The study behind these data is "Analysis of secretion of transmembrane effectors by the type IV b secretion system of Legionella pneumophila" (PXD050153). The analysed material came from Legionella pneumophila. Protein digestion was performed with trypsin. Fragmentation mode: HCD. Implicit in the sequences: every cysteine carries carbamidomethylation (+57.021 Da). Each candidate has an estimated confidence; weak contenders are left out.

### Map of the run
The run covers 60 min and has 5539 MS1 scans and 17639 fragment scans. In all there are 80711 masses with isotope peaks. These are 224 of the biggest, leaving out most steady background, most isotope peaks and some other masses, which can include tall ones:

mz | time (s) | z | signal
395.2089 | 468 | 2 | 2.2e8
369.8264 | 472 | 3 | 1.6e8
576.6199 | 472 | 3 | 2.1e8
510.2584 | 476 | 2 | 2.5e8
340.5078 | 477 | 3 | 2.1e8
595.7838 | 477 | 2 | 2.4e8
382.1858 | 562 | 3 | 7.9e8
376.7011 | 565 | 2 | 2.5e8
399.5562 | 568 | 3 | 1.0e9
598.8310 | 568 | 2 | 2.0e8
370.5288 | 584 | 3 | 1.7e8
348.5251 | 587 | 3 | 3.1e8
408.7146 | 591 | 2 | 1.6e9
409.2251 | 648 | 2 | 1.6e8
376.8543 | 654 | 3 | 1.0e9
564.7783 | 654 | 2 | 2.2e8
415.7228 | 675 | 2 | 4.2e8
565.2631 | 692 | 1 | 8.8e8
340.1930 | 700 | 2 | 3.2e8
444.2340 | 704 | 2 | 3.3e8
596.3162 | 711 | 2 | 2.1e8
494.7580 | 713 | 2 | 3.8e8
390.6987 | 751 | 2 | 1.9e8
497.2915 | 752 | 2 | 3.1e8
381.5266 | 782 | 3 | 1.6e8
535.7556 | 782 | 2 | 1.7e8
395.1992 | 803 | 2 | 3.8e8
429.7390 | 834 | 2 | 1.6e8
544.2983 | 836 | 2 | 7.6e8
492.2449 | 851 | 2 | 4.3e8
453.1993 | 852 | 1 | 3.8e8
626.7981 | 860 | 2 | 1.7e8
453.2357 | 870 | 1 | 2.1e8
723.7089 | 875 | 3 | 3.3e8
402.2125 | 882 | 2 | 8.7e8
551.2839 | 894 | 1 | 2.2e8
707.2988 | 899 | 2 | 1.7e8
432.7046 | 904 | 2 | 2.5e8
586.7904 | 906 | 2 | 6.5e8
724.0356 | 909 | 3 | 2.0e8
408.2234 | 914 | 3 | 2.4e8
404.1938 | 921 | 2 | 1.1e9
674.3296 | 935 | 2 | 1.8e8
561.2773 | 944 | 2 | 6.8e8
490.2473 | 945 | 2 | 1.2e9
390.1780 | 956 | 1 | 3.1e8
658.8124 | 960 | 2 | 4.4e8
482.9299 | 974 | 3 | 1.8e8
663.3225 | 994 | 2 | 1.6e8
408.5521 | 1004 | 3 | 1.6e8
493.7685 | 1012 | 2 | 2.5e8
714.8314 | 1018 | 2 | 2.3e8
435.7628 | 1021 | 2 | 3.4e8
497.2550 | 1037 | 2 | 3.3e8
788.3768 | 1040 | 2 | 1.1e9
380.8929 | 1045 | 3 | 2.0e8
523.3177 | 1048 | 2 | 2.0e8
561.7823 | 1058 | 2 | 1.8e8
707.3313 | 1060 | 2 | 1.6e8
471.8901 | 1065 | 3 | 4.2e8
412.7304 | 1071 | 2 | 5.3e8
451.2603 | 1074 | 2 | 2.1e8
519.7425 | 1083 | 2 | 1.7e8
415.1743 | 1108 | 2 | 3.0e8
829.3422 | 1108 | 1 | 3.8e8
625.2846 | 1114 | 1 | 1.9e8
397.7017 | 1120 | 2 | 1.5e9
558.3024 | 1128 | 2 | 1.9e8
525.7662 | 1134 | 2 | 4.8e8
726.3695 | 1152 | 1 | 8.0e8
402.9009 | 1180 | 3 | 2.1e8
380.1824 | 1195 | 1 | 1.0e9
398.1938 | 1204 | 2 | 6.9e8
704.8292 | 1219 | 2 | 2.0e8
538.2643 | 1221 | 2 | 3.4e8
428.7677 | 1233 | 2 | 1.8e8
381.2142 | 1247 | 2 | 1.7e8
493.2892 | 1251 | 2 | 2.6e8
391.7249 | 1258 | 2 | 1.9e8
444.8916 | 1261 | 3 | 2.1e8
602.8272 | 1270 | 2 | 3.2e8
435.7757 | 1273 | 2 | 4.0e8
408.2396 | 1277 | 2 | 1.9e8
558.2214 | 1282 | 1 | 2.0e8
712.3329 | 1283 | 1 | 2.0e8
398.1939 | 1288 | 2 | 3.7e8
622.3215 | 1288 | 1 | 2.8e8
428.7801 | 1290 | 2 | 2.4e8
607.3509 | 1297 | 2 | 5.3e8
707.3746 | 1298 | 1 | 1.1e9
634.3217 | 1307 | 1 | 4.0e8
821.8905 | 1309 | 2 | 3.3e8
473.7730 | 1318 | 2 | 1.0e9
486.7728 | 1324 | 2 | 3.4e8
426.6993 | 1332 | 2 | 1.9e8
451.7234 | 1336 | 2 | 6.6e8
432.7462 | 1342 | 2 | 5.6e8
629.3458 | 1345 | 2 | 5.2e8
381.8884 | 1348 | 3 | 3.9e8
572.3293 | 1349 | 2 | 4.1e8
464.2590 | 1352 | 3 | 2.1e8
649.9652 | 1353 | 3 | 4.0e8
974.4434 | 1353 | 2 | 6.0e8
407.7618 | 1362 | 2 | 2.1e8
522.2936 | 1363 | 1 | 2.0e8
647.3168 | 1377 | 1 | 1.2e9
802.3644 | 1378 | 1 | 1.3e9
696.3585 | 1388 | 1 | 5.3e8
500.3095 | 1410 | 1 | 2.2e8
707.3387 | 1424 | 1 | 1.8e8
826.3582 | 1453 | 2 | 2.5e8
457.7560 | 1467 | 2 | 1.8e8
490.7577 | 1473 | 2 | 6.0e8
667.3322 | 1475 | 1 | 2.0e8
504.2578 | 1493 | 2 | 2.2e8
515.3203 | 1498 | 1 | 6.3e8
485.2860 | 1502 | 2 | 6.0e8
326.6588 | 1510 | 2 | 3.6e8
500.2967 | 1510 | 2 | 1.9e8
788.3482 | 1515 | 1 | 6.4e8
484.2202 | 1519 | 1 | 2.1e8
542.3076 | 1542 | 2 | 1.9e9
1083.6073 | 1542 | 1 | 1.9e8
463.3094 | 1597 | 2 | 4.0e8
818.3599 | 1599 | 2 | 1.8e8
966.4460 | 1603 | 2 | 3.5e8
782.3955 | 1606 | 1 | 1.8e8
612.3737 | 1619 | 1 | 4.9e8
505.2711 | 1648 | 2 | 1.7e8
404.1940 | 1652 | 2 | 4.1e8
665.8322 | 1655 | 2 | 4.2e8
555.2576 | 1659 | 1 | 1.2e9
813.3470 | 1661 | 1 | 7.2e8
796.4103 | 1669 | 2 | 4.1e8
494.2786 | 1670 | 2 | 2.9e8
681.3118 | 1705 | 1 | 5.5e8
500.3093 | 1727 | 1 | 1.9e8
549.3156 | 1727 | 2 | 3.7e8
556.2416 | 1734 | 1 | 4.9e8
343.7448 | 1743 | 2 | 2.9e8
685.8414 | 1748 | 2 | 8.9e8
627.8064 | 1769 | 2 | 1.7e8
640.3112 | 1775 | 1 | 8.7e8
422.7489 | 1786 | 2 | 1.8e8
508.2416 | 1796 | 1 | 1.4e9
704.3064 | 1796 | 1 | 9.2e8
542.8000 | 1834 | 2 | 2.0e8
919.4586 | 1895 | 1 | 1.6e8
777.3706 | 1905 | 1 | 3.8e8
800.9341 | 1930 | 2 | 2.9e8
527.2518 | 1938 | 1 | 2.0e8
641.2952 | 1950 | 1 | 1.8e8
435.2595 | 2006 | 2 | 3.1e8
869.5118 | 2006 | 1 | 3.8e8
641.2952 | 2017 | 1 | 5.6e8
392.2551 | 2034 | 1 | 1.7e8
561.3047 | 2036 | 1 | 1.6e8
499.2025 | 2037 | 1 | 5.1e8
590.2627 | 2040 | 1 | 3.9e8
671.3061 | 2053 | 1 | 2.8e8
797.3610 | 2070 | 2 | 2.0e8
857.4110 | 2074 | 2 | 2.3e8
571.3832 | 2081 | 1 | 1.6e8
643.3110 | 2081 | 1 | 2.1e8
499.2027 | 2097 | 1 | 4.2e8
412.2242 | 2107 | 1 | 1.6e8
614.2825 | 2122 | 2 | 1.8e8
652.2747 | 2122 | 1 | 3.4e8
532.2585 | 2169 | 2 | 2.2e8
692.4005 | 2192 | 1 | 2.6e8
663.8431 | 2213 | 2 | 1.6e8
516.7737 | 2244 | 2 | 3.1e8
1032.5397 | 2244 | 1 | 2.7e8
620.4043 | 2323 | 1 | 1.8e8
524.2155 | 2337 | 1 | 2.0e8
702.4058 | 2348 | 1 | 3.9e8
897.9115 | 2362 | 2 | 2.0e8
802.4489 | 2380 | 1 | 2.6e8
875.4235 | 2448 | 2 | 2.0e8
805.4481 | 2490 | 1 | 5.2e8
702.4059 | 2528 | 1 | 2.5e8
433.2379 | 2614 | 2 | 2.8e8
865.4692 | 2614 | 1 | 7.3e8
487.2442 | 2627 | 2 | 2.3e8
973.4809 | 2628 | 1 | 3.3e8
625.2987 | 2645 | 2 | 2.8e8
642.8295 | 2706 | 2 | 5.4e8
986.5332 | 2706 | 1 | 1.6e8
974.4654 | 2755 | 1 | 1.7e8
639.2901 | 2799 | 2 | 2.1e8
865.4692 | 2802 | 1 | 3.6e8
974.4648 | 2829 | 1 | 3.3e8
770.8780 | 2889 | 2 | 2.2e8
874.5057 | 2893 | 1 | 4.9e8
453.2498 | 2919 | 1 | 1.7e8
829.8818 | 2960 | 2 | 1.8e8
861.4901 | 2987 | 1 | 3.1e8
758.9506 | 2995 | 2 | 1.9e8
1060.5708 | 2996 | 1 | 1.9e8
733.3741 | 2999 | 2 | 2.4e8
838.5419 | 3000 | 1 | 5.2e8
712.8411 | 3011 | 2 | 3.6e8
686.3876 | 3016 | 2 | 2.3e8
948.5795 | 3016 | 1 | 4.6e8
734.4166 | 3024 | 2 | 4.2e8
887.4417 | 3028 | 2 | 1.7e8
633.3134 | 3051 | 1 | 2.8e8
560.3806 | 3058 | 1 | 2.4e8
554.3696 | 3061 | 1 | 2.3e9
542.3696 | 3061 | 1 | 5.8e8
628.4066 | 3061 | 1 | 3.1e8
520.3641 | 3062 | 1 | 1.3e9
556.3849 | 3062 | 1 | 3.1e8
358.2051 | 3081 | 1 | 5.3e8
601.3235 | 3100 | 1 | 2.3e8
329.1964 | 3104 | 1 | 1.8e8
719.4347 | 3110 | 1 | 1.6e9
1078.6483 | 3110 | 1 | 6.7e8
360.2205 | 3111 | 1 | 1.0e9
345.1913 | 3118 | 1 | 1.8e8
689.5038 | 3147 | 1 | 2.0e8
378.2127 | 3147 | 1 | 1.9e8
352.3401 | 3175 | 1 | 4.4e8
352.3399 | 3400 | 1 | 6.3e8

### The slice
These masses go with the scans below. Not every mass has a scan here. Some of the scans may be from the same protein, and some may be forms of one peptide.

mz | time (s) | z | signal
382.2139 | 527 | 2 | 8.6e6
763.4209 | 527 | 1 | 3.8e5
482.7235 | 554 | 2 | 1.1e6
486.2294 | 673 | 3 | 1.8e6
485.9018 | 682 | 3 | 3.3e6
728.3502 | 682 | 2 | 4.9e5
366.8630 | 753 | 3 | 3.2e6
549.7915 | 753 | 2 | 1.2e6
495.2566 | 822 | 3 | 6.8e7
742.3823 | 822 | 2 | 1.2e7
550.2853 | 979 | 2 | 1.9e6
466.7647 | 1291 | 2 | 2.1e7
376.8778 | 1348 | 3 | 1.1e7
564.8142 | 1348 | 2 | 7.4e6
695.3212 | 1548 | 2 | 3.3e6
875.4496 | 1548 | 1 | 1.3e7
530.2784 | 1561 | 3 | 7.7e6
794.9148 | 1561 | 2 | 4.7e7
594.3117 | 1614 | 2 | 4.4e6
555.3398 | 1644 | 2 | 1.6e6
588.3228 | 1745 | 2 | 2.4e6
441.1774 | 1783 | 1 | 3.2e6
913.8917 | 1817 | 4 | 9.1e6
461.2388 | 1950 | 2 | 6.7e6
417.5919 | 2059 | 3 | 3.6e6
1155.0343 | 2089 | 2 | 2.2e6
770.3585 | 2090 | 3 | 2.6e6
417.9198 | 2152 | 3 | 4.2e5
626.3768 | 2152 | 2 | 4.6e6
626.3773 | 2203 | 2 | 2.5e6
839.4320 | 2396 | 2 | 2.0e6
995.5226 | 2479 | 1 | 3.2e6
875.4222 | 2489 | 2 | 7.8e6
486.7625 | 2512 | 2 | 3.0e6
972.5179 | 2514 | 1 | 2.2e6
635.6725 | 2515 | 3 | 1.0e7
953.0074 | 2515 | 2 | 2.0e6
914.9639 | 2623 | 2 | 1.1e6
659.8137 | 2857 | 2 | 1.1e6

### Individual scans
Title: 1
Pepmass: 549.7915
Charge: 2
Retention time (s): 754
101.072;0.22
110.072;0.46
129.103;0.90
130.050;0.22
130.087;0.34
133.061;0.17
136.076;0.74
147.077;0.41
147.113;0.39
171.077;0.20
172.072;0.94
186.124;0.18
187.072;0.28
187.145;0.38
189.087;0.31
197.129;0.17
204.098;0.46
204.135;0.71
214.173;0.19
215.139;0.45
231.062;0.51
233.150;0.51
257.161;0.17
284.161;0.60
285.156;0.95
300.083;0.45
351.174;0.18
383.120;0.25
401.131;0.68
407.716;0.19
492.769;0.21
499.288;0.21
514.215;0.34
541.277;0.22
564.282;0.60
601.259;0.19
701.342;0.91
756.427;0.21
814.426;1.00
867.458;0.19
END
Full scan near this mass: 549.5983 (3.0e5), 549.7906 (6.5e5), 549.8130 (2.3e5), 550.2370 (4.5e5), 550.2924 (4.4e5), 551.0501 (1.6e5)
What each peak is: y(1)+ at 147.113, y(2)+ at 204.135, y(5)+ at 564.282, y(6)+ at 701.342, y(6)++ at 351.174, y(7)+ at 814.426, y(7)++ at 407.716, y(9)++ at 492.769, b(2)+ at 172.072, b(3)+ at 285.156, y(1)-H2O+ at 129.103, y(1)-NH3+ at 130.087, y(2)-H2O+ at 186.124, a(3)+ at 257.161, prec-NH3++ at 541.277, immonium H at 110.072
Hits:
* NGIIHCTVGK [0.99]

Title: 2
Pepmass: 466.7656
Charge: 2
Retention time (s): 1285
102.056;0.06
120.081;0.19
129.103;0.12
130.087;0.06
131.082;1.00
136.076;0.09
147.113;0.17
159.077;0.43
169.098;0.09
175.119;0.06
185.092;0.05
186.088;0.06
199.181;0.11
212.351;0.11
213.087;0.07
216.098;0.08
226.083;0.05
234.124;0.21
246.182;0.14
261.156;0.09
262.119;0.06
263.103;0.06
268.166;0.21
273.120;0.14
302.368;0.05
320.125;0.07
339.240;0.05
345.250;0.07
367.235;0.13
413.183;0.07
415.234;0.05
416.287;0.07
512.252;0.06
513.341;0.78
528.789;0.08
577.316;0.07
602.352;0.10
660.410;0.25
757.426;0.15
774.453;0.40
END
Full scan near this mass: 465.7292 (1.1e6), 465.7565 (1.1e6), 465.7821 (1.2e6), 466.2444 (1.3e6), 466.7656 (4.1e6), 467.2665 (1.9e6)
What each peak is: y(1)+ at 147.113, y(2)+ at 246.182, y(3)+ at 345.250, y(4)+ at 416.287, y(5)+ at 513.341, y(6)+ at 660.410, y(7)+ at 774.453, b(2)+ at 159.077, b(3)+ at 273.120, y(1)-H2O+ at 129.103, y(1)-NH3+ at 130.087, y(7)-NH3+ at 757.426, a(2)+ at 131.082, internal PA at 169.098, internal AN at 186.088, internal NF-CO at 234.124, internal NF at 262.119, internal PAV at 268.166, internal PAVV at 367.235, internal FPAV at 415.234, immonium F at 120.081
Hits:
* SANFPAVVK [0.99]

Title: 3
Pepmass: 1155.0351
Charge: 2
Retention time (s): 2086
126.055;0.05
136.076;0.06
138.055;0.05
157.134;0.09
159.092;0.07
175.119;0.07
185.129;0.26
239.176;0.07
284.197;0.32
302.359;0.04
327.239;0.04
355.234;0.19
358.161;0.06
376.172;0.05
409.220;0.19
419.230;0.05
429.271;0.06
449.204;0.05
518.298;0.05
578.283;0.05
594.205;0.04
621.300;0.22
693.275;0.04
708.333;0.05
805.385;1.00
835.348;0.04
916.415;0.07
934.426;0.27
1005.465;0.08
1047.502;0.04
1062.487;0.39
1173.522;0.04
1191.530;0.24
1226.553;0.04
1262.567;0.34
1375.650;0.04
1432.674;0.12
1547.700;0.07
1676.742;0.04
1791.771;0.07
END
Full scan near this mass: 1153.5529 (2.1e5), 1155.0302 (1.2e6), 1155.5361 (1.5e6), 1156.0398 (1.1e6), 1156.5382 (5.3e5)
What each peak is: y(1)+ at 175.119, y(3)+ at 409.220, y(5)+ at 621.300, y(6)+ at 708.333, y(7)+ at 805.385, y(9)+ at 1005.465, y(10)+ at 1062.487, y(11)+ at 1191.530, y(12)+ at 1262.567, y(14)+ at 1432.674, y(15)+ at 1547.700, y(16)+ at 1676.742, y(17)+ at 1791.771, b(2)+ at 185.129, b(3)+ at 284.197, b(4)+ at 355.234, b(5)+ at 518.298, b(10)+ at 1047.502, b(14)+ at 1375.650, y(11)-H2O+ at 1173.522, b(9)-H2O+ at 916.415, a(2)+ at 157.134, a(4)+ at 327.239, internal VAYD at 449.204, immonium Y at 136.076
Hits:
* ALVAYDEDGLAEGAEPSPDSFR [0.99]

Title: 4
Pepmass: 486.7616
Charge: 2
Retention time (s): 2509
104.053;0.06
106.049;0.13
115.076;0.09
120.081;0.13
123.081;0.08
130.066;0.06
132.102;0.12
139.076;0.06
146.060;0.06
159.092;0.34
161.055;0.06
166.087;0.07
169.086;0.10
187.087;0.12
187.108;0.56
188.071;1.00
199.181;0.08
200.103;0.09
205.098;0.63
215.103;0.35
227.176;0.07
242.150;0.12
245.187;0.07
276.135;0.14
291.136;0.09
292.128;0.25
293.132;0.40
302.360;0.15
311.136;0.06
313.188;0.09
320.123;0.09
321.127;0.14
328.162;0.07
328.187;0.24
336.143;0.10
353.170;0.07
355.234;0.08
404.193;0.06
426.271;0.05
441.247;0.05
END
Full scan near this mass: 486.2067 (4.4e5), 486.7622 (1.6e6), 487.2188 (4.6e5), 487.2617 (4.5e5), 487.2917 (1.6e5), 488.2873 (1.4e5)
What each peak is: y(1)+ at 205.098, y(2)+ at 276.135, y(4)+ at 404.193, b(2)+ at 215.103, b(3)+ at 328.187, y(1)-H2O+ at 187.087, a(2)+ at 187.108, internal AGA at 200.103, internal IQA at 313.188, internal QAGA at 328.162, internal IIQ at 355.234, internal IIQA at 426.271, immonium W at 159.092
Hits:
* DVIIQAGAW [0.99]

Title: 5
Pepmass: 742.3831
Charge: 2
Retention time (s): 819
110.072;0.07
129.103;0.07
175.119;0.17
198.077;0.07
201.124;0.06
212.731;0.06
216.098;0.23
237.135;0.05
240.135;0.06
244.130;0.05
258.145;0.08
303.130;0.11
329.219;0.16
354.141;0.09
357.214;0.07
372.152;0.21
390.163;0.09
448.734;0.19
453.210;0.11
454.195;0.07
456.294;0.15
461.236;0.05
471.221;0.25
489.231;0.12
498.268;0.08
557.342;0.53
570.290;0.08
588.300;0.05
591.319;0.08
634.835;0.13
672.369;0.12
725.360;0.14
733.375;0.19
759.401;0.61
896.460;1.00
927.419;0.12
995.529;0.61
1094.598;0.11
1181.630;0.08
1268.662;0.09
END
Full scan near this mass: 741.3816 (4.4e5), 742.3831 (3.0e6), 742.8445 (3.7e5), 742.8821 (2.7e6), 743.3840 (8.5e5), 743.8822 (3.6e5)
What each peak is: y(1)+ at 175.119, y(4)+ at 456.294, y(5)+ at 557.342, y(6)+ at 672.369, y(7)+ at 759.401, y(8)+ at 896.460, y(8)++ at 448.734, y(9)+ at 995.529, y(9)++ at 498.268, y(10)+ at 1094.598, y(11)+ at 1181.630, y(11)++ at 591.319, y(12)+ at 1268.662, y(12)++ at 634.835, b(2)+ at 216.098, b(3)+ at 303.130, b(4)+ at 390.163, b(5)+ at 489.231, b(6)+ at 588.300, b(7)+ at 725.360, b(9)+ at 927.419, b(4)-H2O+ at 372.152, b(5)-H2O+ at 471.221, b(6)-H2O+ at 570.290, a(5)+ at 461.236, prec-H2O++ at 733.375, internal VH at 237.135, immonium H at 110.072
Hits:
* TNSSVVHSDTPAIR [0.99]

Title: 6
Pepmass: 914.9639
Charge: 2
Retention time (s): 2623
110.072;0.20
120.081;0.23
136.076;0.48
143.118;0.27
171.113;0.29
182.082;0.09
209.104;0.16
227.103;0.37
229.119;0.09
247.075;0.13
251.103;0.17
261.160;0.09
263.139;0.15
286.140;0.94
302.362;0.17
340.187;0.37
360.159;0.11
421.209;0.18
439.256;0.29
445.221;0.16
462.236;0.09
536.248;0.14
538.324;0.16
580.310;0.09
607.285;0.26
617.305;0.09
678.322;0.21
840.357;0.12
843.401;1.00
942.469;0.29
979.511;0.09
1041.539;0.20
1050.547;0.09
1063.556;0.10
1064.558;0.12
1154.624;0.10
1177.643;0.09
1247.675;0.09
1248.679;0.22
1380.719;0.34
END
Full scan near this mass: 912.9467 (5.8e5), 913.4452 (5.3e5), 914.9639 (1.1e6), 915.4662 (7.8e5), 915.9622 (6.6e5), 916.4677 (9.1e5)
What each peak is: y(4)+ at 445.221, y(6)+ at 617.305, y(8)+ at 843.401, y(9)+ at 942.469, y(10)+ at 1041.539, y(11)+ at 1154.624, y(13)+ at 1380.719, b(2)+ at 171.113, b(3)+ at 286.140, a(2)+ at 143.118, internal AH at 209.104, internal PE at 227.103, internal ID at 229.119, internal PEI at 340.187, internal PEIV at 439.256, internal PETAH at 536.248, internal PEIVV at 538.324, internal PETAHA at 607.285, immonium H at 110.072, immonium F at 120.081, immonium Y at 136.076
Hits:
* GIDYPEIVVPETAHAAF [0.99]

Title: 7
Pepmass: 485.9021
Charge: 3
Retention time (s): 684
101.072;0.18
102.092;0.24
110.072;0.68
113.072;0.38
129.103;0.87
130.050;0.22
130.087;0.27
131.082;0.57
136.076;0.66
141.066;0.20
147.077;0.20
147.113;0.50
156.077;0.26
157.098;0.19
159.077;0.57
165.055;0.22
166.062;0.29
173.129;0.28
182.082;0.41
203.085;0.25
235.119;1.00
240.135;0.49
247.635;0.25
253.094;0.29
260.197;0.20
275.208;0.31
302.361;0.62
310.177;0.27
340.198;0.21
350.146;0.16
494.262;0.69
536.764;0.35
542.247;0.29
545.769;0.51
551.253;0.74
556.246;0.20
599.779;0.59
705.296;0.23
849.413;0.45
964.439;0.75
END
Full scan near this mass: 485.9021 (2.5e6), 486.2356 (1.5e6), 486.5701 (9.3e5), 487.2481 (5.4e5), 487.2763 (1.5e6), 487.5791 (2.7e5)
What each peak is: y(1)+ at 147.113, y(2)+ at 310.177, y(4)+ at 494.262, y(4)++ at 247.635, y(8)+ at 849.413, y(9)+ at 964.439, y(10)++ at 551.253, y(11)++ at 599.779, b(2)+ at 159.077, y(1)-H2O+ at 129.103, y(1)-NH3+ at 130.087, y(2)-NH3++ at 147.077, y(10)-H2O++ at 542.247, b(2)-H2O+ at 141.066, b(3)-H2O+ at 240.135, a(2)+ at 131.082, internal PH at 235.119, internal HD at 253.094, internal PHD at 350.146, immonium H at 110.072, immonium Y at 136.076
Hits:
* GTVPHDGPSNPSYK [0.99]

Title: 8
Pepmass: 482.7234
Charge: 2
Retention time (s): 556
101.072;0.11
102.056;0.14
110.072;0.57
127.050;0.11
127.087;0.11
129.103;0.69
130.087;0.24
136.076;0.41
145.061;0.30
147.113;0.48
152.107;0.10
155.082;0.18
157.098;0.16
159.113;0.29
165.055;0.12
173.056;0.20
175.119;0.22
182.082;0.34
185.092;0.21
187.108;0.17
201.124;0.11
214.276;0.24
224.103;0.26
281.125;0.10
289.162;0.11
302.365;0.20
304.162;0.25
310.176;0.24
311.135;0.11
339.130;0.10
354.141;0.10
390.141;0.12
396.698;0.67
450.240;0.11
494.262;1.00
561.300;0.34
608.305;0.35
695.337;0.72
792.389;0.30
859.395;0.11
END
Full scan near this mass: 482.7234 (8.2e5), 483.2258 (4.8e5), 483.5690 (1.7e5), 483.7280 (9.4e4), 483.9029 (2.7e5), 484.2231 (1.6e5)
Compared with scan 7, the neutral mass is about 491.25 Da lighter. Shared peaks include that scan's y(1)+, y(2)+ and y(4)+.
What each peak is: y(1)+ at 147.113, y(2)+ at 310.176, y(4)+ at 494.262, y(5)+ at 608.305, y(6)+ at 695.337, y(7)+ at 792.389, y(7)++ at 396.698, b(2)+ at 173.056, y(1)-H2O+ at 129.103, y(1)-NH3+ at 130.087, b(4)-H2O+ at 339.130, a(2)+ at 145.061, internal GP-CO at 127.087, internal GP at 155.082, internal PS-CO at 157.098, internal PS at 185.092, immonium Y at 136.076
Hits:
* DGPSNPSYK [0.99]

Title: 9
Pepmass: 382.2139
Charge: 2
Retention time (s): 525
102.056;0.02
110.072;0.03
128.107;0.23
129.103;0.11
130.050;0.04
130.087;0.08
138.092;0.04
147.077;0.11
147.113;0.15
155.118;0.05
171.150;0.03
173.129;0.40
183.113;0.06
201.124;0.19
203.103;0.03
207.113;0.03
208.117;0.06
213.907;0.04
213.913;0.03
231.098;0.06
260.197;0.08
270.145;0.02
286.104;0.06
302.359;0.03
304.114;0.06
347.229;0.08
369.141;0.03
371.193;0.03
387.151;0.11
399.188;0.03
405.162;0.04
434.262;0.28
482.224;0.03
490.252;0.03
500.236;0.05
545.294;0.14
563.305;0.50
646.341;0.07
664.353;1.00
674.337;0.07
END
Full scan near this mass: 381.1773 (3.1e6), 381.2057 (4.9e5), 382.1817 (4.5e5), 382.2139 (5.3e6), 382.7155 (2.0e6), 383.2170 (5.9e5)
What each peak is: y(1)+ at 147.113, y(2)+ at 260.197, y(3)+ at 347.229, y(4)+ at 434.262, y(5)+ at 563.305, y(6)+ at 664.353, b(2)+ at 201.124, y(1)-H2O+ at 129.103, y(1)-NH3+ at 130.087, y(5)-H2O+ at 545.294, y(6)-H2O+ at 646.341, b(2)-H2O+ at 183.113, b(4)-H2O+ at 399.188, a(2)+ at 173.129, internal TE-CO at 203.103, internal TE at 231.098, internal ESS-H2O at 286.104, internal ESS at 304.114, internal TESS at 405.162, immonium E at 102.056
Hits:
* VTESSIK [0.98]

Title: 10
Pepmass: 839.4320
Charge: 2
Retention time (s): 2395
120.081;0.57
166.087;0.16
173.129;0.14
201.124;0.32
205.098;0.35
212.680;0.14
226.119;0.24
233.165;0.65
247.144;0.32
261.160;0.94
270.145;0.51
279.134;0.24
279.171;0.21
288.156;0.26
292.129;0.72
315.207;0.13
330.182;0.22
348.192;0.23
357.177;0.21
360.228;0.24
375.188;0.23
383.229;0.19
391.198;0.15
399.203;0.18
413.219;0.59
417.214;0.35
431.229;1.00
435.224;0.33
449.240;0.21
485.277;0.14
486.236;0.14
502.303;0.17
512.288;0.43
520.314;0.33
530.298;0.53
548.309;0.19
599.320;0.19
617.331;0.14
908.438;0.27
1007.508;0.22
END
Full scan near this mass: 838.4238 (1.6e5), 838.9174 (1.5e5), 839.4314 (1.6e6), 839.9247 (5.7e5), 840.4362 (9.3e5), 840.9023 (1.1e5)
What each peak is: no assignments
Hits: no reliable match

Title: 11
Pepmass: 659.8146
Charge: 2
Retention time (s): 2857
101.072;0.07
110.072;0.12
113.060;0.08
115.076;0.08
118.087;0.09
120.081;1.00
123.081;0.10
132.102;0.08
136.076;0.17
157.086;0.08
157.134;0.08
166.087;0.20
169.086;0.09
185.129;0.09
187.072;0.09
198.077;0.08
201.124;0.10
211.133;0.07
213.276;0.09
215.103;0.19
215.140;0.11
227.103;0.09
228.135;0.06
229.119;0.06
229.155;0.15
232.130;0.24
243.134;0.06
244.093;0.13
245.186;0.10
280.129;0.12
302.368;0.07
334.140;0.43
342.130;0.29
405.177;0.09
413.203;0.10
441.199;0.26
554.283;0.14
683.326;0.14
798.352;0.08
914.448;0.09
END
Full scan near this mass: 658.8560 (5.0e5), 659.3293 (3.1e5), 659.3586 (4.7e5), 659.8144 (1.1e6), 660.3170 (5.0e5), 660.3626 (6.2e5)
What each peak is: y(1)+ at 118.087, y(2)+ at 232.130, y(8)+ at 914.448, b(2)+ at 187.072, b(3)+ at 334.140, b(4)+ at 405.177, y(2)-NH3+ at 215.103, internal PED at 342.130, internal PEDV at 441.199, internal PEDVL at 554.283, internal PEDVLE at 683.326, immonium F at 120.081
Hits:
* ADFAPEDVLENV [0.75]

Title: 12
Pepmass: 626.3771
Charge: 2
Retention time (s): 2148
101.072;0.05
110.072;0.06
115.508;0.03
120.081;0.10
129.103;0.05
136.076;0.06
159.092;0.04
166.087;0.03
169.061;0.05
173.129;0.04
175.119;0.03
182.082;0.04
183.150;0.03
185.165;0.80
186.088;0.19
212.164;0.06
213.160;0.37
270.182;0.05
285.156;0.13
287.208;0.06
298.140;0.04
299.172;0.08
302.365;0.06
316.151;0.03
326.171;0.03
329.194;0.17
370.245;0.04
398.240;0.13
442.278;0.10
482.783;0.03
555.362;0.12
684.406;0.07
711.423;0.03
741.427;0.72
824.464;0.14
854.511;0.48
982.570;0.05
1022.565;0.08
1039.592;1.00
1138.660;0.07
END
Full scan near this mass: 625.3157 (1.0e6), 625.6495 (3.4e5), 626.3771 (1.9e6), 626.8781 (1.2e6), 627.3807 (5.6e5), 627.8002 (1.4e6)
What each peak is: y(1)+ at 175.119, y(3)+ at 329.194, y(4)+ at 442.278, y(5)+ at 555.362, y(6)+ at 684.406, y(7)+ at 741.427, y(8)+ at 854.511, y(9)+ at 982.570, y(10)+ at 1039.592, y(11)+ at 1138.660, b(2)+ at 213.160, b(3)+ at 270.182, b(4)+ at 398.240, y(10)-NH3+ at 1022.565, a(2)+ at 185.165, a(4)+ at 370.245, internal GQ at 186.088, internal VGQ at 285.156, internal GQL at 299.172, immonium Q at 101.072
Hits:
* IVGQLGQ[Deamidated]ILGPR [0.99]

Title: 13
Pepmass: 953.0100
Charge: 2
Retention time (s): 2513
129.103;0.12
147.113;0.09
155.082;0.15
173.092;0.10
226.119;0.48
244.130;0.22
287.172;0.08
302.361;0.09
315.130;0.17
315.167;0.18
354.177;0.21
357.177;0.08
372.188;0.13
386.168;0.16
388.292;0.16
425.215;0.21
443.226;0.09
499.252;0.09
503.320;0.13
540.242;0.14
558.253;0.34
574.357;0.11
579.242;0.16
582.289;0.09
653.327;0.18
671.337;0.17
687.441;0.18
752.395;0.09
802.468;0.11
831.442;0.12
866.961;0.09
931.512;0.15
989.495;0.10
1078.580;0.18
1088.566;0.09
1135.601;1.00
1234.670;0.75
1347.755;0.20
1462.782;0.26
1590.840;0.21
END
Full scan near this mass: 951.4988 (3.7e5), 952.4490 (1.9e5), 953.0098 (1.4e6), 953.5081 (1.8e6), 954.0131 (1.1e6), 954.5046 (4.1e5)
What each peak is: y(1)+ at 147.113, y(3)+ at 388.292, y(4)+ at 503.320, y(5)+ at 574.357, y(6)+ at 687.441, y(7)+ at 802.468, y(8)+ at 931.512, y(9)+ at 1078.580, y(10)+ at 1135.601, y(11)+ at 1234.670, y(12)+ at 1347.755, y(13)+ at 1462.782, y(15)+ at 1590.840, y(16)++ at 831.442, y(17)++ at 866.961, b(2)+ at 173.092, b(3)+ at 244.130, b(4)+ at 315.167, b(5)+ at 372.188, b(6)+ at 443.226, b(7)+ at 558.253, b(8)+ at 671.337, y(1)-H2O+ at 129.103, b(2)-H2O+ at 155.082, b(3)-H2O+ at 226.119, b(5)-H2O+ at 354.177, b(6)-H2O+ at 425.215, b(7)-H2O+ at 540.242, b(8)-H2O+ at 653.327, b(9)-H2O+ at 752.395, a(4)+ at 287.172, internal AGAD at 315.130, internal GADI at 357.177
Hits:
* ATAAGADIVGFEDLADKIK [0.90]

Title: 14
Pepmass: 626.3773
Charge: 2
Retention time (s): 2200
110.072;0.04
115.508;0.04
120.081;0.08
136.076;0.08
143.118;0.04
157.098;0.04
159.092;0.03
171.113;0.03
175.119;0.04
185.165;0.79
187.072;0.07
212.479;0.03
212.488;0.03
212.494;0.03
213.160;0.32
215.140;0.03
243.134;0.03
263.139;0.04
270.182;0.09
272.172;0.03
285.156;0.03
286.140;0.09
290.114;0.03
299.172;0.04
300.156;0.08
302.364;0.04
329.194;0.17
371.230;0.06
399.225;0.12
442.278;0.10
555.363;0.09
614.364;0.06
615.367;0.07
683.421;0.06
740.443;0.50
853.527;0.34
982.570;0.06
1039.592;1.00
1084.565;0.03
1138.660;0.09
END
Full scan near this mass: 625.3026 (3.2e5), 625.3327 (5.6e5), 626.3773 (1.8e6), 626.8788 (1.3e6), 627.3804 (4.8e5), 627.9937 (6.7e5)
The same precursor as scan 12. A modification may sit on another residue here, which would move the fragments between the two sites. Shared peaks include scan 12's b(3)+, y(1)+, y(3)+, y(4)+, y(5)+, y(9)+, y(10)+ and y(11)+.
What each peak is: y(1)+ at 175.119, y(2)+ at 272.172, y(3)+ at 329.194, y(4)+ at 442.278, y(5)+ at 555.363, y(6)+ at 683.421, y(7)+ at 740.443, y(8)+ at 853.527, y(9)+ at 982.570, y(10)+ at 1039.592, y(11)+ at 1138.660, b(2)+ at 213.160, b(3)+ at 270.182, b(4)+ at 399.225, a(2)+ at 185.165, a(4)+ at 371.230, internal LG-CO at 143.118, internal VG at 157.098, internal LG at 171.113, internal GQ[Deamidated] at 187.072, internal Q[Deamidated]L-CO at 215.140, internal Q[Deamidated]L at 243.134, internal VGQ[Deamidated] at 286.140, internal LGQ at 299.172, internal GQ[Deamidated]L at 300.156
Hits:
* IVGQ[Deamidated]LGQILGPR [0.99]

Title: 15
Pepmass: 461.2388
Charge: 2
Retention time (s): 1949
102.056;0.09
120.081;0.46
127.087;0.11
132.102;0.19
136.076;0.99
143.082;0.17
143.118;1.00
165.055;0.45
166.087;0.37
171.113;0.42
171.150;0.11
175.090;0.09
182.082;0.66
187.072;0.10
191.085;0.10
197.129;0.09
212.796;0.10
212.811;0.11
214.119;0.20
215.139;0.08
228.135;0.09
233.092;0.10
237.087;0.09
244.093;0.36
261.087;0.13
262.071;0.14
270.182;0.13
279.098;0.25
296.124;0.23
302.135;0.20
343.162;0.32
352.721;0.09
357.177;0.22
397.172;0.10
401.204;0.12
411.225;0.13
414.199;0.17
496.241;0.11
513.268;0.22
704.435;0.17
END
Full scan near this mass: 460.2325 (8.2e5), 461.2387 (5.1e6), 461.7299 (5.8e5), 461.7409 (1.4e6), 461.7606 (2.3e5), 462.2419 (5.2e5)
What each peak is: y(1)+ at 182.082, y(2)+ at 296.124, b(2)+ at 171.113, b(3)+ at 270.182, b(5)+ at 513.268, y(2)-NH3+ at 279.098, b(5)-NH3+ at 496.241, a(2)+ at 143.118, internal VN at 214.119, internal IN at 228.135, internal NE at 244.093, internal VNE at 343.162, internal NEI at 357.177, immonium E at 102.056, immonium Y at 136.076
Hits:
* GLVNEINY [0.99]

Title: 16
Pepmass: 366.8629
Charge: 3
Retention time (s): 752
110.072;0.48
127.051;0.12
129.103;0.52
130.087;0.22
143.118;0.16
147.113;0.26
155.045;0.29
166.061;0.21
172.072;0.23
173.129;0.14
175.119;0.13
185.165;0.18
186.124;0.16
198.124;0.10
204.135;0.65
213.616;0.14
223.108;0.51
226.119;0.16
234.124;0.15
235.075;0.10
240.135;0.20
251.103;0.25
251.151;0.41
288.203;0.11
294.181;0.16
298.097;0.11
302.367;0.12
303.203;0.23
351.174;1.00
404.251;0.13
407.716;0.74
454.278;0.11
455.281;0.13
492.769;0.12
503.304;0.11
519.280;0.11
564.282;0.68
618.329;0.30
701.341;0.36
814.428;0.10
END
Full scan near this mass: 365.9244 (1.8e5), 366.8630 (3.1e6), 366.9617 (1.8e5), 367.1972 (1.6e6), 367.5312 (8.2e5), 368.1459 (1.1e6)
The same neutral mass as scan 1, in a different charge state and at about the same time. The peaks in common include scan 1's y(1)+, y(2)+, y(5)+, y(6)+, y(6)++, y(7)+, y(7)++ and y(9)++.
What each peak is: y(1)+ at 147.113, y(2)+ at 204.135, y(3)+ at 303.203, y(4)+ at 404.251, y(5)+ at 564.282, y(6)+ at 701.341, y(6)++ at 351.174, y(7)+ at 814.428, y(7)++ at 407.716, y(9)++ at 492.769, b(2)+ at 172.072, y(1)-H2O+ at 129.103, y(1)-NH3+ at 130.087, y(2)-H2O+ at 186.124, b(2)-NH3+ at 155.045, internal IH at 251.151, internal HC at 298.097, immonium H at 110.072
Hits:
* NGIIHCTVGK [0.99]

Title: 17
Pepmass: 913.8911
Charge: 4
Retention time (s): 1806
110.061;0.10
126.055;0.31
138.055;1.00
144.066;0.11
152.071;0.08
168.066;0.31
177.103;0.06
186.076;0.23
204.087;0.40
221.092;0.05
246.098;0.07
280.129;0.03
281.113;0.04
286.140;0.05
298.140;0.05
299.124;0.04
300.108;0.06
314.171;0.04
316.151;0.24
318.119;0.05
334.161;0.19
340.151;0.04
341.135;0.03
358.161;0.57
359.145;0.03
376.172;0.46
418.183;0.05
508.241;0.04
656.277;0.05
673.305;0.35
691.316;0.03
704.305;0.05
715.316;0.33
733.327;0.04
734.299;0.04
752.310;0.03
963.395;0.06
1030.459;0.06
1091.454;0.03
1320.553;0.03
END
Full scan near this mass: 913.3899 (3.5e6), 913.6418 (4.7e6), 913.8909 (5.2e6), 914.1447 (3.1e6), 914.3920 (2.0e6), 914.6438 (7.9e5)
What each peak is: no assignments
Hits: no reliable match

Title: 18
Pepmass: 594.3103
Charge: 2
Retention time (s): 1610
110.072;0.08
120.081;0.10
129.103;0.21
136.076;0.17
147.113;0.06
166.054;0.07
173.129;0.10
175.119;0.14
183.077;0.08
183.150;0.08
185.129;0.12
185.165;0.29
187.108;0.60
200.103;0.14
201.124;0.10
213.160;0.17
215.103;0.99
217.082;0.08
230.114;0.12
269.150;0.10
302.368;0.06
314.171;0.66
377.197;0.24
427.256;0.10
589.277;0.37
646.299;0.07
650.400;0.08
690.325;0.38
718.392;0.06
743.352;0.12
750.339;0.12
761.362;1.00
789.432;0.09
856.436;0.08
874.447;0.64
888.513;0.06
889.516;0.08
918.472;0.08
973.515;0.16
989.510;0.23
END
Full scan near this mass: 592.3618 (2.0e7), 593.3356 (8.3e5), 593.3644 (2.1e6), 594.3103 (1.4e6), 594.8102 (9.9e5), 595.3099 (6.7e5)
What each peak is: y(1)+ at 175.119, y(3)+ at 377.197, y(5)+ at 589.277, y(6)+ at 690.325, y(7)+ at 761.362, y(8)+ at 874.447, y(9)+ at 973.515, b(2)+ at 215.103, b(3)+ at 314.171, b(4)+ at 427.256, y(7)-H2O+ at 743.352, y(8)-H2O+ at 856.436, a(2)+ at 187.108, internal IA at 185.129, internal VI-CO at 185.165, internal VI at 213.160
Hits:
* DVVIATPDAMR [0.99]

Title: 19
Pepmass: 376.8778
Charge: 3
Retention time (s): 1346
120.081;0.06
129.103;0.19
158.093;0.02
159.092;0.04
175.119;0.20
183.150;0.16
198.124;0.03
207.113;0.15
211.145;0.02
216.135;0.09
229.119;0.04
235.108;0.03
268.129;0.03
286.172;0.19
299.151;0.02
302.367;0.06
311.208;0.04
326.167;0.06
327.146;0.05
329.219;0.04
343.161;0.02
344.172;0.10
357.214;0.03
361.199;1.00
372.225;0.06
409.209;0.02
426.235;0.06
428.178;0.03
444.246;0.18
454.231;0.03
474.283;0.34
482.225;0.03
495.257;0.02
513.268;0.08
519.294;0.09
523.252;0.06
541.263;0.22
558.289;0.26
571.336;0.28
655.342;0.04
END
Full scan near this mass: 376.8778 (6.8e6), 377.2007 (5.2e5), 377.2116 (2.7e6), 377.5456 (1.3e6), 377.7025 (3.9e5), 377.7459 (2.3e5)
What each peak is: y(1)+ at 175.119, y(2)+ at 361.199, y(3)+ at 474.283, y(4)+ at 571.336, y(4)++ at 286.172, b(2)+ at 216.135, b(3)+ at 329.219, b(4)+ at 444.246, b(5)+ at 558.289, b(6)+ at 655.342, y(1)-NH3+ at 158.093, y(2)-NH3+ at 344.172, b(2)-H2O+ at 198.124, b(3)-H2O+ at 311.208, b(4)-H2O+ at 426.235, b(5)-NH3+ at 541.263, internal PI-CO at 183.150, internal PI at 211.145, internal LD at 229.119, internal LDN at 343.161, internal KLD at 357.214, immonium W at 159.092
Hits:
* SKLDNPIWR [0.99]

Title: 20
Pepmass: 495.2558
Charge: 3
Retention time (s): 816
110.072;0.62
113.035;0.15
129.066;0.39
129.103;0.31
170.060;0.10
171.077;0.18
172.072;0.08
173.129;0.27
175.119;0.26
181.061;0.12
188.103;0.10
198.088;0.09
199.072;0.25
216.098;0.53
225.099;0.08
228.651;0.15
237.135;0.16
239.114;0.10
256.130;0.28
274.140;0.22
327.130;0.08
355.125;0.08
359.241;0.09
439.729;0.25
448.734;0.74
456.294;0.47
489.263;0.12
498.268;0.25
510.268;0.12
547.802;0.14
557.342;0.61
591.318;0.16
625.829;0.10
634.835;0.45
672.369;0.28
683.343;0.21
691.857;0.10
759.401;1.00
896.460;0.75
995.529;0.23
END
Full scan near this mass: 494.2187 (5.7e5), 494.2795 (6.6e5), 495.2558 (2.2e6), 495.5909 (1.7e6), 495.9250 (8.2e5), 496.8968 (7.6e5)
The same neutral mass as scan 5, at another charge and at about the same time. The peaks in common include that scan's y(6)+, y(7)+, y(8)+, y(8)++, y(9)+, y(9)++, y(11)++ and y(12)++.
What each peak is: y(1)+ at 175.119, y(3)+ at 359.241, y(4)+ at 456.294, y(4)++ at 228.651, y(5)+ at 557.342, y(6)+ at 672.369, y(7)+ at 759.401, y(8)+ at 896.460, y(8)++ at 448.734, y(9)+ at 995.529, y(9)++ at 498.268, y(10)++ at 547.802, y(11)++ at 591.318, y(12)++ at 634.835, y(13)++ at 691.857, b(2)+ at 216.098, y(8)-H2O++ at 439.729, y(9)-H2O++ at 489.263, y(12)-H2O++ at 625.829, y(13)-NH3++ at 683.343, b(2)-H2O+ at 198.088, b(2)-NH3+ at 199.072, a(2)+ at 188.103, internal HS at 225.099, internal VH at 237.135, internal SSV-H2O at 256.130, internal SSV at 274.140, immonium H at 110.072
Hits:
* TNSSVVHSDTPAIR [0.99]

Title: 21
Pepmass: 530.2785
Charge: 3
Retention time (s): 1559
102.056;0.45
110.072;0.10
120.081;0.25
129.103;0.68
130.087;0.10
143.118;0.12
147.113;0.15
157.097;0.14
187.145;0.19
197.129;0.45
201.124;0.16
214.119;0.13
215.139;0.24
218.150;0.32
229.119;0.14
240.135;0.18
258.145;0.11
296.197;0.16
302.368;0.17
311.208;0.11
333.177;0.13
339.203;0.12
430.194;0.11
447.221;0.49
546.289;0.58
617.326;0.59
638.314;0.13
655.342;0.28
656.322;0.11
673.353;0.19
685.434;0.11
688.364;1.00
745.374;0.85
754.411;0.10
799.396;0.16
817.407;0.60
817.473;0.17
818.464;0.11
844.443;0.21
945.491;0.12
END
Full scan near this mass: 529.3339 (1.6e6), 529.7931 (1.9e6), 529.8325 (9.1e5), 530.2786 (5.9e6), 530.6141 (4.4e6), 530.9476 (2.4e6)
What each peak is: y(1)+ at 147.113, y(2)+ at 218.150, y(3)+ at 333.177, y(4)+ at 447.221, y(5)+ at 546.289, y(6)+ at 617.326, y(7)+ at 688.364, y(8)+ at 817.407, y(15)++ at 745.374, b(2)+ at 157.097, b(3)+ at 258.145, b(7)+ at 673.353, y(1)-NH3+ at 130.087, y(2)-NH3+ at 201.124, y(4)-NH3+ at 430.194, y(8)-H2O+ at 799.396, b(3)-H2O+ at 240.135, b(4)-H2O+ at 339.203, b(7)-H2O+ at 655.342, b(7)-NH3+ at 656.322, b(8)-H2O+ at 754.411, a(2)+ at 129.103, internal NV at 214.119, internal VE at 229.119, immonium E at 102.056
Hits:
* VGTVTTNVEAAVNDAK [0.99]

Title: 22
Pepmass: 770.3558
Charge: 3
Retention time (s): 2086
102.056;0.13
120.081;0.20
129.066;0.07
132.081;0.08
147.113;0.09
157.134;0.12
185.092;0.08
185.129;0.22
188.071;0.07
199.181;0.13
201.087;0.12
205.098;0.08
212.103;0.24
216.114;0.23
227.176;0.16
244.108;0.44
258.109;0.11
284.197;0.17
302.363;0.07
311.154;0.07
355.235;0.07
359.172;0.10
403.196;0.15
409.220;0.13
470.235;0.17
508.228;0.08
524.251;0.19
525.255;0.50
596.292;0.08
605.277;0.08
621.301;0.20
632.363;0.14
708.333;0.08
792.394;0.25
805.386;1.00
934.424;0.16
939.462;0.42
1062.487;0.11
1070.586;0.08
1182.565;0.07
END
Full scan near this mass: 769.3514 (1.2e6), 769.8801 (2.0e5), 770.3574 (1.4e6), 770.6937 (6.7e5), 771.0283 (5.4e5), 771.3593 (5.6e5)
The same neutral mass as scan 3, in a different charge state and at about the same time. Shared peaks include that scan's b(2)+, b(3)+, b(4)+, y(3)+, y(5)+, y(6)+, y(7)+ and y(10)+.
What each peak is: y(3)+ at 409.220, y(4)+ at 524.251, y(5)+ at 621.301, y(5)++ at 311.154, y(6)+ at 708.333, y(7)+ at 805.386, y(7)++ at 403.196, y(10)+ at 1062.487, b(2)+ at 185.129, b(3)+ at 284.197, b(4)+ at 355.235, b(9)+ at 934.424, a(2)+ at 157.134, internal GA at 129.066, internal PS at 185.092, internal AE at 201.087, internal AEG at 258.109, immonium E at 102.056, immonium F at 120.081
Hits:
* ALVAYDEDGLAEGAEPSPDSFR [0.90]

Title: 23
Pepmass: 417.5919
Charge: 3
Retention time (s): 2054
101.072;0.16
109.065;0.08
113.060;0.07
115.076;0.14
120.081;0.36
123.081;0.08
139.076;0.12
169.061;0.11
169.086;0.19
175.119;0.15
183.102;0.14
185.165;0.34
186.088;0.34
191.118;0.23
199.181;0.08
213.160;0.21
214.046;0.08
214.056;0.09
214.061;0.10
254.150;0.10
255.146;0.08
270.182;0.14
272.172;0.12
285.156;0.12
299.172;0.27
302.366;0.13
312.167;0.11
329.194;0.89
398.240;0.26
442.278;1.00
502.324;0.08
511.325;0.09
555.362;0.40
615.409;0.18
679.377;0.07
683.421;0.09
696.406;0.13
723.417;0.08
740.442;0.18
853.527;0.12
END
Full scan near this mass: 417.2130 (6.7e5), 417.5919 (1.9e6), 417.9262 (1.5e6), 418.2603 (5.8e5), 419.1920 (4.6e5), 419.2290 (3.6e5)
Relative to scan 12, this peptide measures about 0.99 Da lighter. The peaks in common include scan 12's b(2)+, b(3)+, b(4)+, y(1)+, y(3)+, y(4)+ and y(5)+. Shifted by that mass: scan 12's y(6)+ to 683.421, y(7)+ to 740.442, y(8)+ to 853.527.
What each peak is: y(1)+ at 175.119, y(2)+ at 272.172, y(3)+ at 329.194, y(4)+ at 442.278, y(5)+ at 555.362, y(6)+ at 683.421, y(7)+ at 740.442, y(8)+ at 853.527, b(2)+ at 213.160, b(3)+ at 270.182, b(4)+ at 398.240, b(5)+ at 511.325, b(7)+ at 696.406, y(2)-NH3+ at 255.146, y(3)-NH3+ at 312.167, y(7)-NH3+ at 723.417, b(7)-NH3+ at 679.377, a(2)+ at 185.165, internal GQ at 186.088, internal VGQ at 285.156, internal GQL at 299.172, immonium Q at 101.072
Hits:
* IVGQLGQILGPR [0.99]

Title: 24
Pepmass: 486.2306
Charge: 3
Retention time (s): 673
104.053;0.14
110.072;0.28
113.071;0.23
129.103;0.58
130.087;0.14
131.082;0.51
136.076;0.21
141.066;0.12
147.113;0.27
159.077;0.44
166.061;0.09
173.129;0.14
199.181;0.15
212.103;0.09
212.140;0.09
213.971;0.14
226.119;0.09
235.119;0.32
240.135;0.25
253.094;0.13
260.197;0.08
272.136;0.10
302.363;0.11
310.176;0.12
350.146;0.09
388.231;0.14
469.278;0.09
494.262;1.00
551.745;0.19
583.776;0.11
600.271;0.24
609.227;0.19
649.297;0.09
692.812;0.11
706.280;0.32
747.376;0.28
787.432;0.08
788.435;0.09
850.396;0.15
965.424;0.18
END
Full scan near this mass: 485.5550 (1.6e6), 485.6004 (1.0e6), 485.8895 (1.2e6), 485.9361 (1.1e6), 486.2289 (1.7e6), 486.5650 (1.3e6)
Against scan 7, the neutral mass is about 0.99 Da heavier. Shared peaks include that scan's b(2)+, y(1)+, y(2)+ and y(4)+. Moved by the same mass, divided by the ion's charge: scan 7's y(8)+ to 850.396, y(9)+ to 965.424, y(10)++ to 551.745, y(11)++ to 600.271.
What each peak is: y(1)+ at 147.113, y(2)+ at 310.176, y(4)+ at 494.262, y(8)+ at 850.396, y(9)+ at 965.424, y(10)++ at 551.745, y(11)++ at 600.271, b(2)+ at 159.077, y(1)-H2O+ at 129.103, y(1)-NH3+ at 130.087, b(2)-H2O+ at 141.066, b(3)-H2O+ at 240.135, a(2)+ at 131.082, internal PH at 235.119, internal HD at 253.094, internal PHD at 350.146, immonium H at 110.072, immonium Y at 136.076
Hits:
* GTVPHDGPSN[Deamidated]PSYK [0.95]

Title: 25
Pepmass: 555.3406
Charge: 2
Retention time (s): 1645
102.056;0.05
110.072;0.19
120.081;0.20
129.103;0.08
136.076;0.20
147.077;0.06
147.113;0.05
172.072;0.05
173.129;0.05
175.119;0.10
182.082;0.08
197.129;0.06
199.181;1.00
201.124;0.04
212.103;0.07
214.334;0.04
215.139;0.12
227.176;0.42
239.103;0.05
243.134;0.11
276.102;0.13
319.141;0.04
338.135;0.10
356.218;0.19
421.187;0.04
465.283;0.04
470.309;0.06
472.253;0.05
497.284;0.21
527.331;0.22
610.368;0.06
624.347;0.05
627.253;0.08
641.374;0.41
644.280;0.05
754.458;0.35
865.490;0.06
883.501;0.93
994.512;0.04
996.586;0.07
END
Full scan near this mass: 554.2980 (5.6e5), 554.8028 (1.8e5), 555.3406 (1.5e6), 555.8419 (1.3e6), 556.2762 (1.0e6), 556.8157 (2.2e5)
What each peak is: y(1)+ at 175.119, y(4)+ at 470.309, y(5)+ at 527.331, y(6)+ at 641.374, y(7)+ at 754.458, y(8)+ at 883.501, y(9)+ at 996.586, b(2)+ at 227.176, b(3)+ at 356.218, y(6)-NH3+ at 624.347, y(8)-H2O+ at 865.490, a(2)+ at 199.181, internal NG at 172.072, internal PV at 197.129, internal IE-CO at 215.139, internal IE at 243.134, immonium E at 102.056
Hits:
* IIEINGPVVR [0.99]

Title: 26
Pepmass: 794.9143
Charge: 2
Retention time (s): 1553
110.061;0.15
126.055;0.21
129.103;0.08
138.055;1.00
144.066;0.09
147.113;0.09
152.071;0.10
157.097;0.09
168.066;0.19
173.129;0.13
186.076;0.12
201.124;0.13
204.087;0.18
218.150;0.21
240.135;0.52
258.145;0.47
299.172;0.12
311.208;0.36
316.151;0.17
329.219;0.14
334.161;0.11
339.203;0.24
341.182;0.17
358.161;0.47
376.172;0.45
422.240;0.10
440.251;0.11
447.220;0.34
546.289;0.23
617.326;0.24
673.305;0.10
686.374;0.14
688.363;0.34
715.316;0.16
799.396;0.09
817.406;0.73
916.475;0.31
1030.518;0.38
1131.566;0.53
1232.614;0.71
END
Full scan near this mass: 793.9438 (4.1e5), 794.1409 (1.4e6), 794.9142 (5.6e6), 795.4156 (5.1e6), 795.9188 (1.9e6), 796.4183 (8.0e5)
The same neutral mass as scan 21, in a different charge state and at about the same time. Recurring here: scan 21's b(3)+, y(1)+, y(2)+, y(4)+, y(5)+, y(6)+, y(7)+ and y(8)+.
What each peak is: y(1)+ at 147.113, y(2)+ at 218.150, y(4)+ at 447.220, y(5)+ at 546.289, y(6)+ at 617.326, y(7)+ at 688.363, y(8)+ at 817.406, y(9)+ at 916.475, y(10)+ at 1030.518, y(11)+ at 1131.566, y(12)+ at 1232.614, b(2)+ at 157.097, b(3)+ at 258.145, y(2)-NH3+ at 201.124, y(3)-NH3+ at 316.151, y(8)-H2O+ at 799.396, b(3)-H2O+ at 240.135, b(4)-H2O+ at 339.203, b(5)-H2O+ at 440.251, a(2)+ at 129.103
Hits:
* VGTVTTNVEAAVNDAK [0.99]

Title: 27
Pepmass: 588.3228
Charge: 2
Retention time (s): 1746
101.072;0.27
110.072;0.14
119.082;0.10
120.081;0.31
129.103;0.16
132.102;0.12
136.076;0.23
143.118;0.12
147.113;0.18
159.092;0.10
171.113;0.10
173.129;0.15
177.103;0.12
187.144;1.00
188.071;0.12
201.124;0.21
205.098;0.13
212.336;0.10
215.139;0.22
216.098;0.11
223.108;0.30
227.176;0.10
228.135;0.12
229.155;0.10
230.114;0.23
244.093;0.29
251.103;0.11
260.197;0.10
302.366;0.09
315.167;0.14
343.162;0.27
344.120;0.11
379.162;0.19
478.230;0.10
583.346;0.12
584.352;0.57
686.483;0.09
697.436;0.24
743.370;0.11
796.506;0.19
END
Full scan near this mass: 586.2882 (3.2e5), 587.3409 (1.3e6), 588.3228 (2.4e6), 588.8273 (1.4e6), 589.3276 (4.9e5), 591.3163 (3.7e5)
What each peak is: no assignments
Hits: not identified
Some peaks fit a peptide that may have been co-isolated: SYQVIPQLAR [z=2] - b(2)+ at 251.103, b(3)+ at 379.162, b(4)+ at 478.230, y(5)+ at 584.352, y(6)+ at 697.436, y(7)+ at 796.506

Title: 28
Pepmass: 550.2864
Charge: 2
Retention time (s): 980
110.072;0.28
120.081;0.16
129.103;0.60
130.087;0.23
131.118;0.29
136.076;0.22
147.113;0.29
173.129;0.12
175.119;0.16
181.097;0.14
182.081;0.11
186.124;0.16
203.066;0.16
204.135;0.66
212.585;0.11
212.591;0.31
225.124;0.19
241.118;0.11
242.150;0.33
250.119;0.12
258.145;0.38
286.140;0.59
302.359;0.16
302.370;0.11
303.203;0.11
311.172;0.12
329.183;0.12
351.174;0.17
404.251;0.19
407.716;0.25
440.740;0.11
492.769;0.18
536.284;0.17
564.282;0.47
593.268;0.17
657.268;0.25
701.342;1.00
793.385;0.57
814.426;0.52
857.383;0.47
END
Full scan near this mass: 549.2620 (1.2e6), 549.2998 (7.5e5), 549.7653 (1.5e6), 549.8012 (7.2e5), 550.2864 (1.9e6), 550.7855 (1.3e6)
Against scan 1, this peptide measures about 0.99 Da heavier. Recurring here: scan 1's y(1)+, y(2)+, y(5)+, y(6)+, y(6)++, y(7)+, y(7)++ and y(9)++. Shifted by that mass: that scan's b(3)+ to 286.140.
What each peak is: y(1)+ at 147.113, y(2)+ at 204.135, y(3)+ at 303.203, y(4)+ at 404.251, y(5)+ at 564.282, y(6)+ at 701.342, y(6)++ at 351.174, y(7)+ at 814.426, y(7)++ at 407.716, y(9)++ at 492.769, b(3)+ at 286.140, b(5)+ at 536.284, y(1)-H2O+ at 129.103, y(1)-NH3+ at 130.087, y(2)-H2O+ at 186.124, a(3)+ at 258.145, immonium H at 110.072
Hits:
* N[Deamidated]GIIHCTVGK [0.90]

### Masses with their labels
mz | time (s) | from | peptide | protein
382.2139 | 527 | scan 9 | VTESSIK | cydB
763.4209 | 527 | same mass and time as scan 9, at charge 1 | VTESSIK | cydB
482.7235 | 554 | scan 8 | DGPSNPSYK | cydB
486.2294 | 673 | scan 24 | GTVPHDGPSN[Deamidated]PSYK | cydB
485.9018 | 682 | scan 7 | GTVPHDGPSNPSYK | cydB
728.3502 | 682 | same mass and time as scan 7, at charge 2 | GTVPHDGPSNPSYK | cydB
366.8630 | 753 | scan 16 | NGIIHCTVGK | rplA
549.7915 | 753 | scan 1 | NGIIHCTVGK | rplA
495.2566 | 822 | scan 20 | TNSSVVHSDTPAIR | rpmD
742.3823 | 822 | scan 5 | TNSSVVHSDTPAIR | rpmD
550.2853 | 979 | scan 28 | N[Deamidated]GIIHCTVGK | rplA
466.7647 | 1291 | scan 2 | SANFPAVVK | DUF2165 domain-containing protein (A0AAN5Q299)
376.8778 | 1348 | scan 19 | SKLDNPIWR | cydB
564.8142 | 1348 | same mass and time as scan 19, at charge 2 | SKLDNPIWR | cydB
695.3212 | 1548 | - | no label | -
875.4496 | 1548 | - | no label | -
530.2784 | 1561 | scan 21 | VGTVTTNVEAAVNDAK | rplA
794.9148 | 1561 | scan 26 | VGTVTTNVEAAVNDAK | rplA
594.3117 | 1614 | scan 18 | DVVIATPDAMR | rplA
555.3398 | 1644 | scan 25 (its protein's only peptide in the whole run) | IIEINGPVVR | F0F1 ATP synthase subunit beta (A0AAN5PFF3) (rests on one peptide)
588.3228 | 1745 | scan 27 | no label | -
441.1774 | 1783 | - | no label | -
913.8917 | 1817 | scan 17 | no label | -
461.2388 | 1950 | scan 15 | GLVNEINY | rpmD
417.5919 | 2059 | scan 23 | IVGQLGQILGPR | rplA
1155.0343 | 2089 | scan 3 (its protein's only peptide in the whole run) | ALVAYDEDGLAEGAEPSPDSFR | rpsI (rests on one peptide)
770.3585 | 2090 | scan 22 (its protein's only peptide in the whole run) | ALVAYDEDGLAEGAEPSPDSFR | rpsI (rests on one peptide)
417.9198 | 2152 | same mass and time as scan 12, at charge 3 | IVGQLGQ[Deamidated]ILGPR | rplA
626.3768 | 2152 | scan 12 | IVGQLGQ[Deamidated]ILGPR | rplA
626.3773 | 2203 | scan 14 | IVGQ[Deamidated]LGQILGPR | rplA
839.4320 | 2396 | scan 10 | no label | -
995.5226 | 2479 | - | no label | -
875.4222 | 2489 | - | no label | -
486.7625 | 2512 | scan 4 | DVIIQAGAW | cydB
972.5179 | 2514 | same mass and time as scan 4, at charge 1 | DVIIQAGAW | cydB
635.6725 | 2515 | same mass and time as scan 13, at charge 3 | ATAAGADIVGFEDLADKIK | rplA
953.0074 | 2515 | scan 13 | ATAAGADIVGFEDLADKIK | rplA
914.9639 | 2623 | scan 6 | GIDYPEIVVPETAHAAF | lpg2176 (or a close relative)
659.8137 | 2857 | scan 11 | ADFAPEDVLENV (uncertain) | rplA, if the peptide is right

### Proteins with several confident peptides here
- Scans 1, 12, 13, 14, 16, 18, 21, 23, 26 and 28: 5 peptides of Large ribosomal subunit protein uL1 (rplA, Q5ZYQ3). These scans cover residues 87-105, 112-134, 142-157 and 168-177 of its 231 residues. Scan 11 may belong here too.
- Scans 4, 7, 8, 9, 19 and 24: 5 peptides of Cytochrome d ubiquinol oxidase subunit II (cydB, A0AAN5PHH7). These scans cover residues 109-117, 234-256 and 365-371 of its 378 residues.
- Scans 5, 15 and 20: 2 peptides of Large ribosomal subunit protein uL30 (rpmD, Q5ZYM5). These scans cover residues 32-53 of its 61 residues.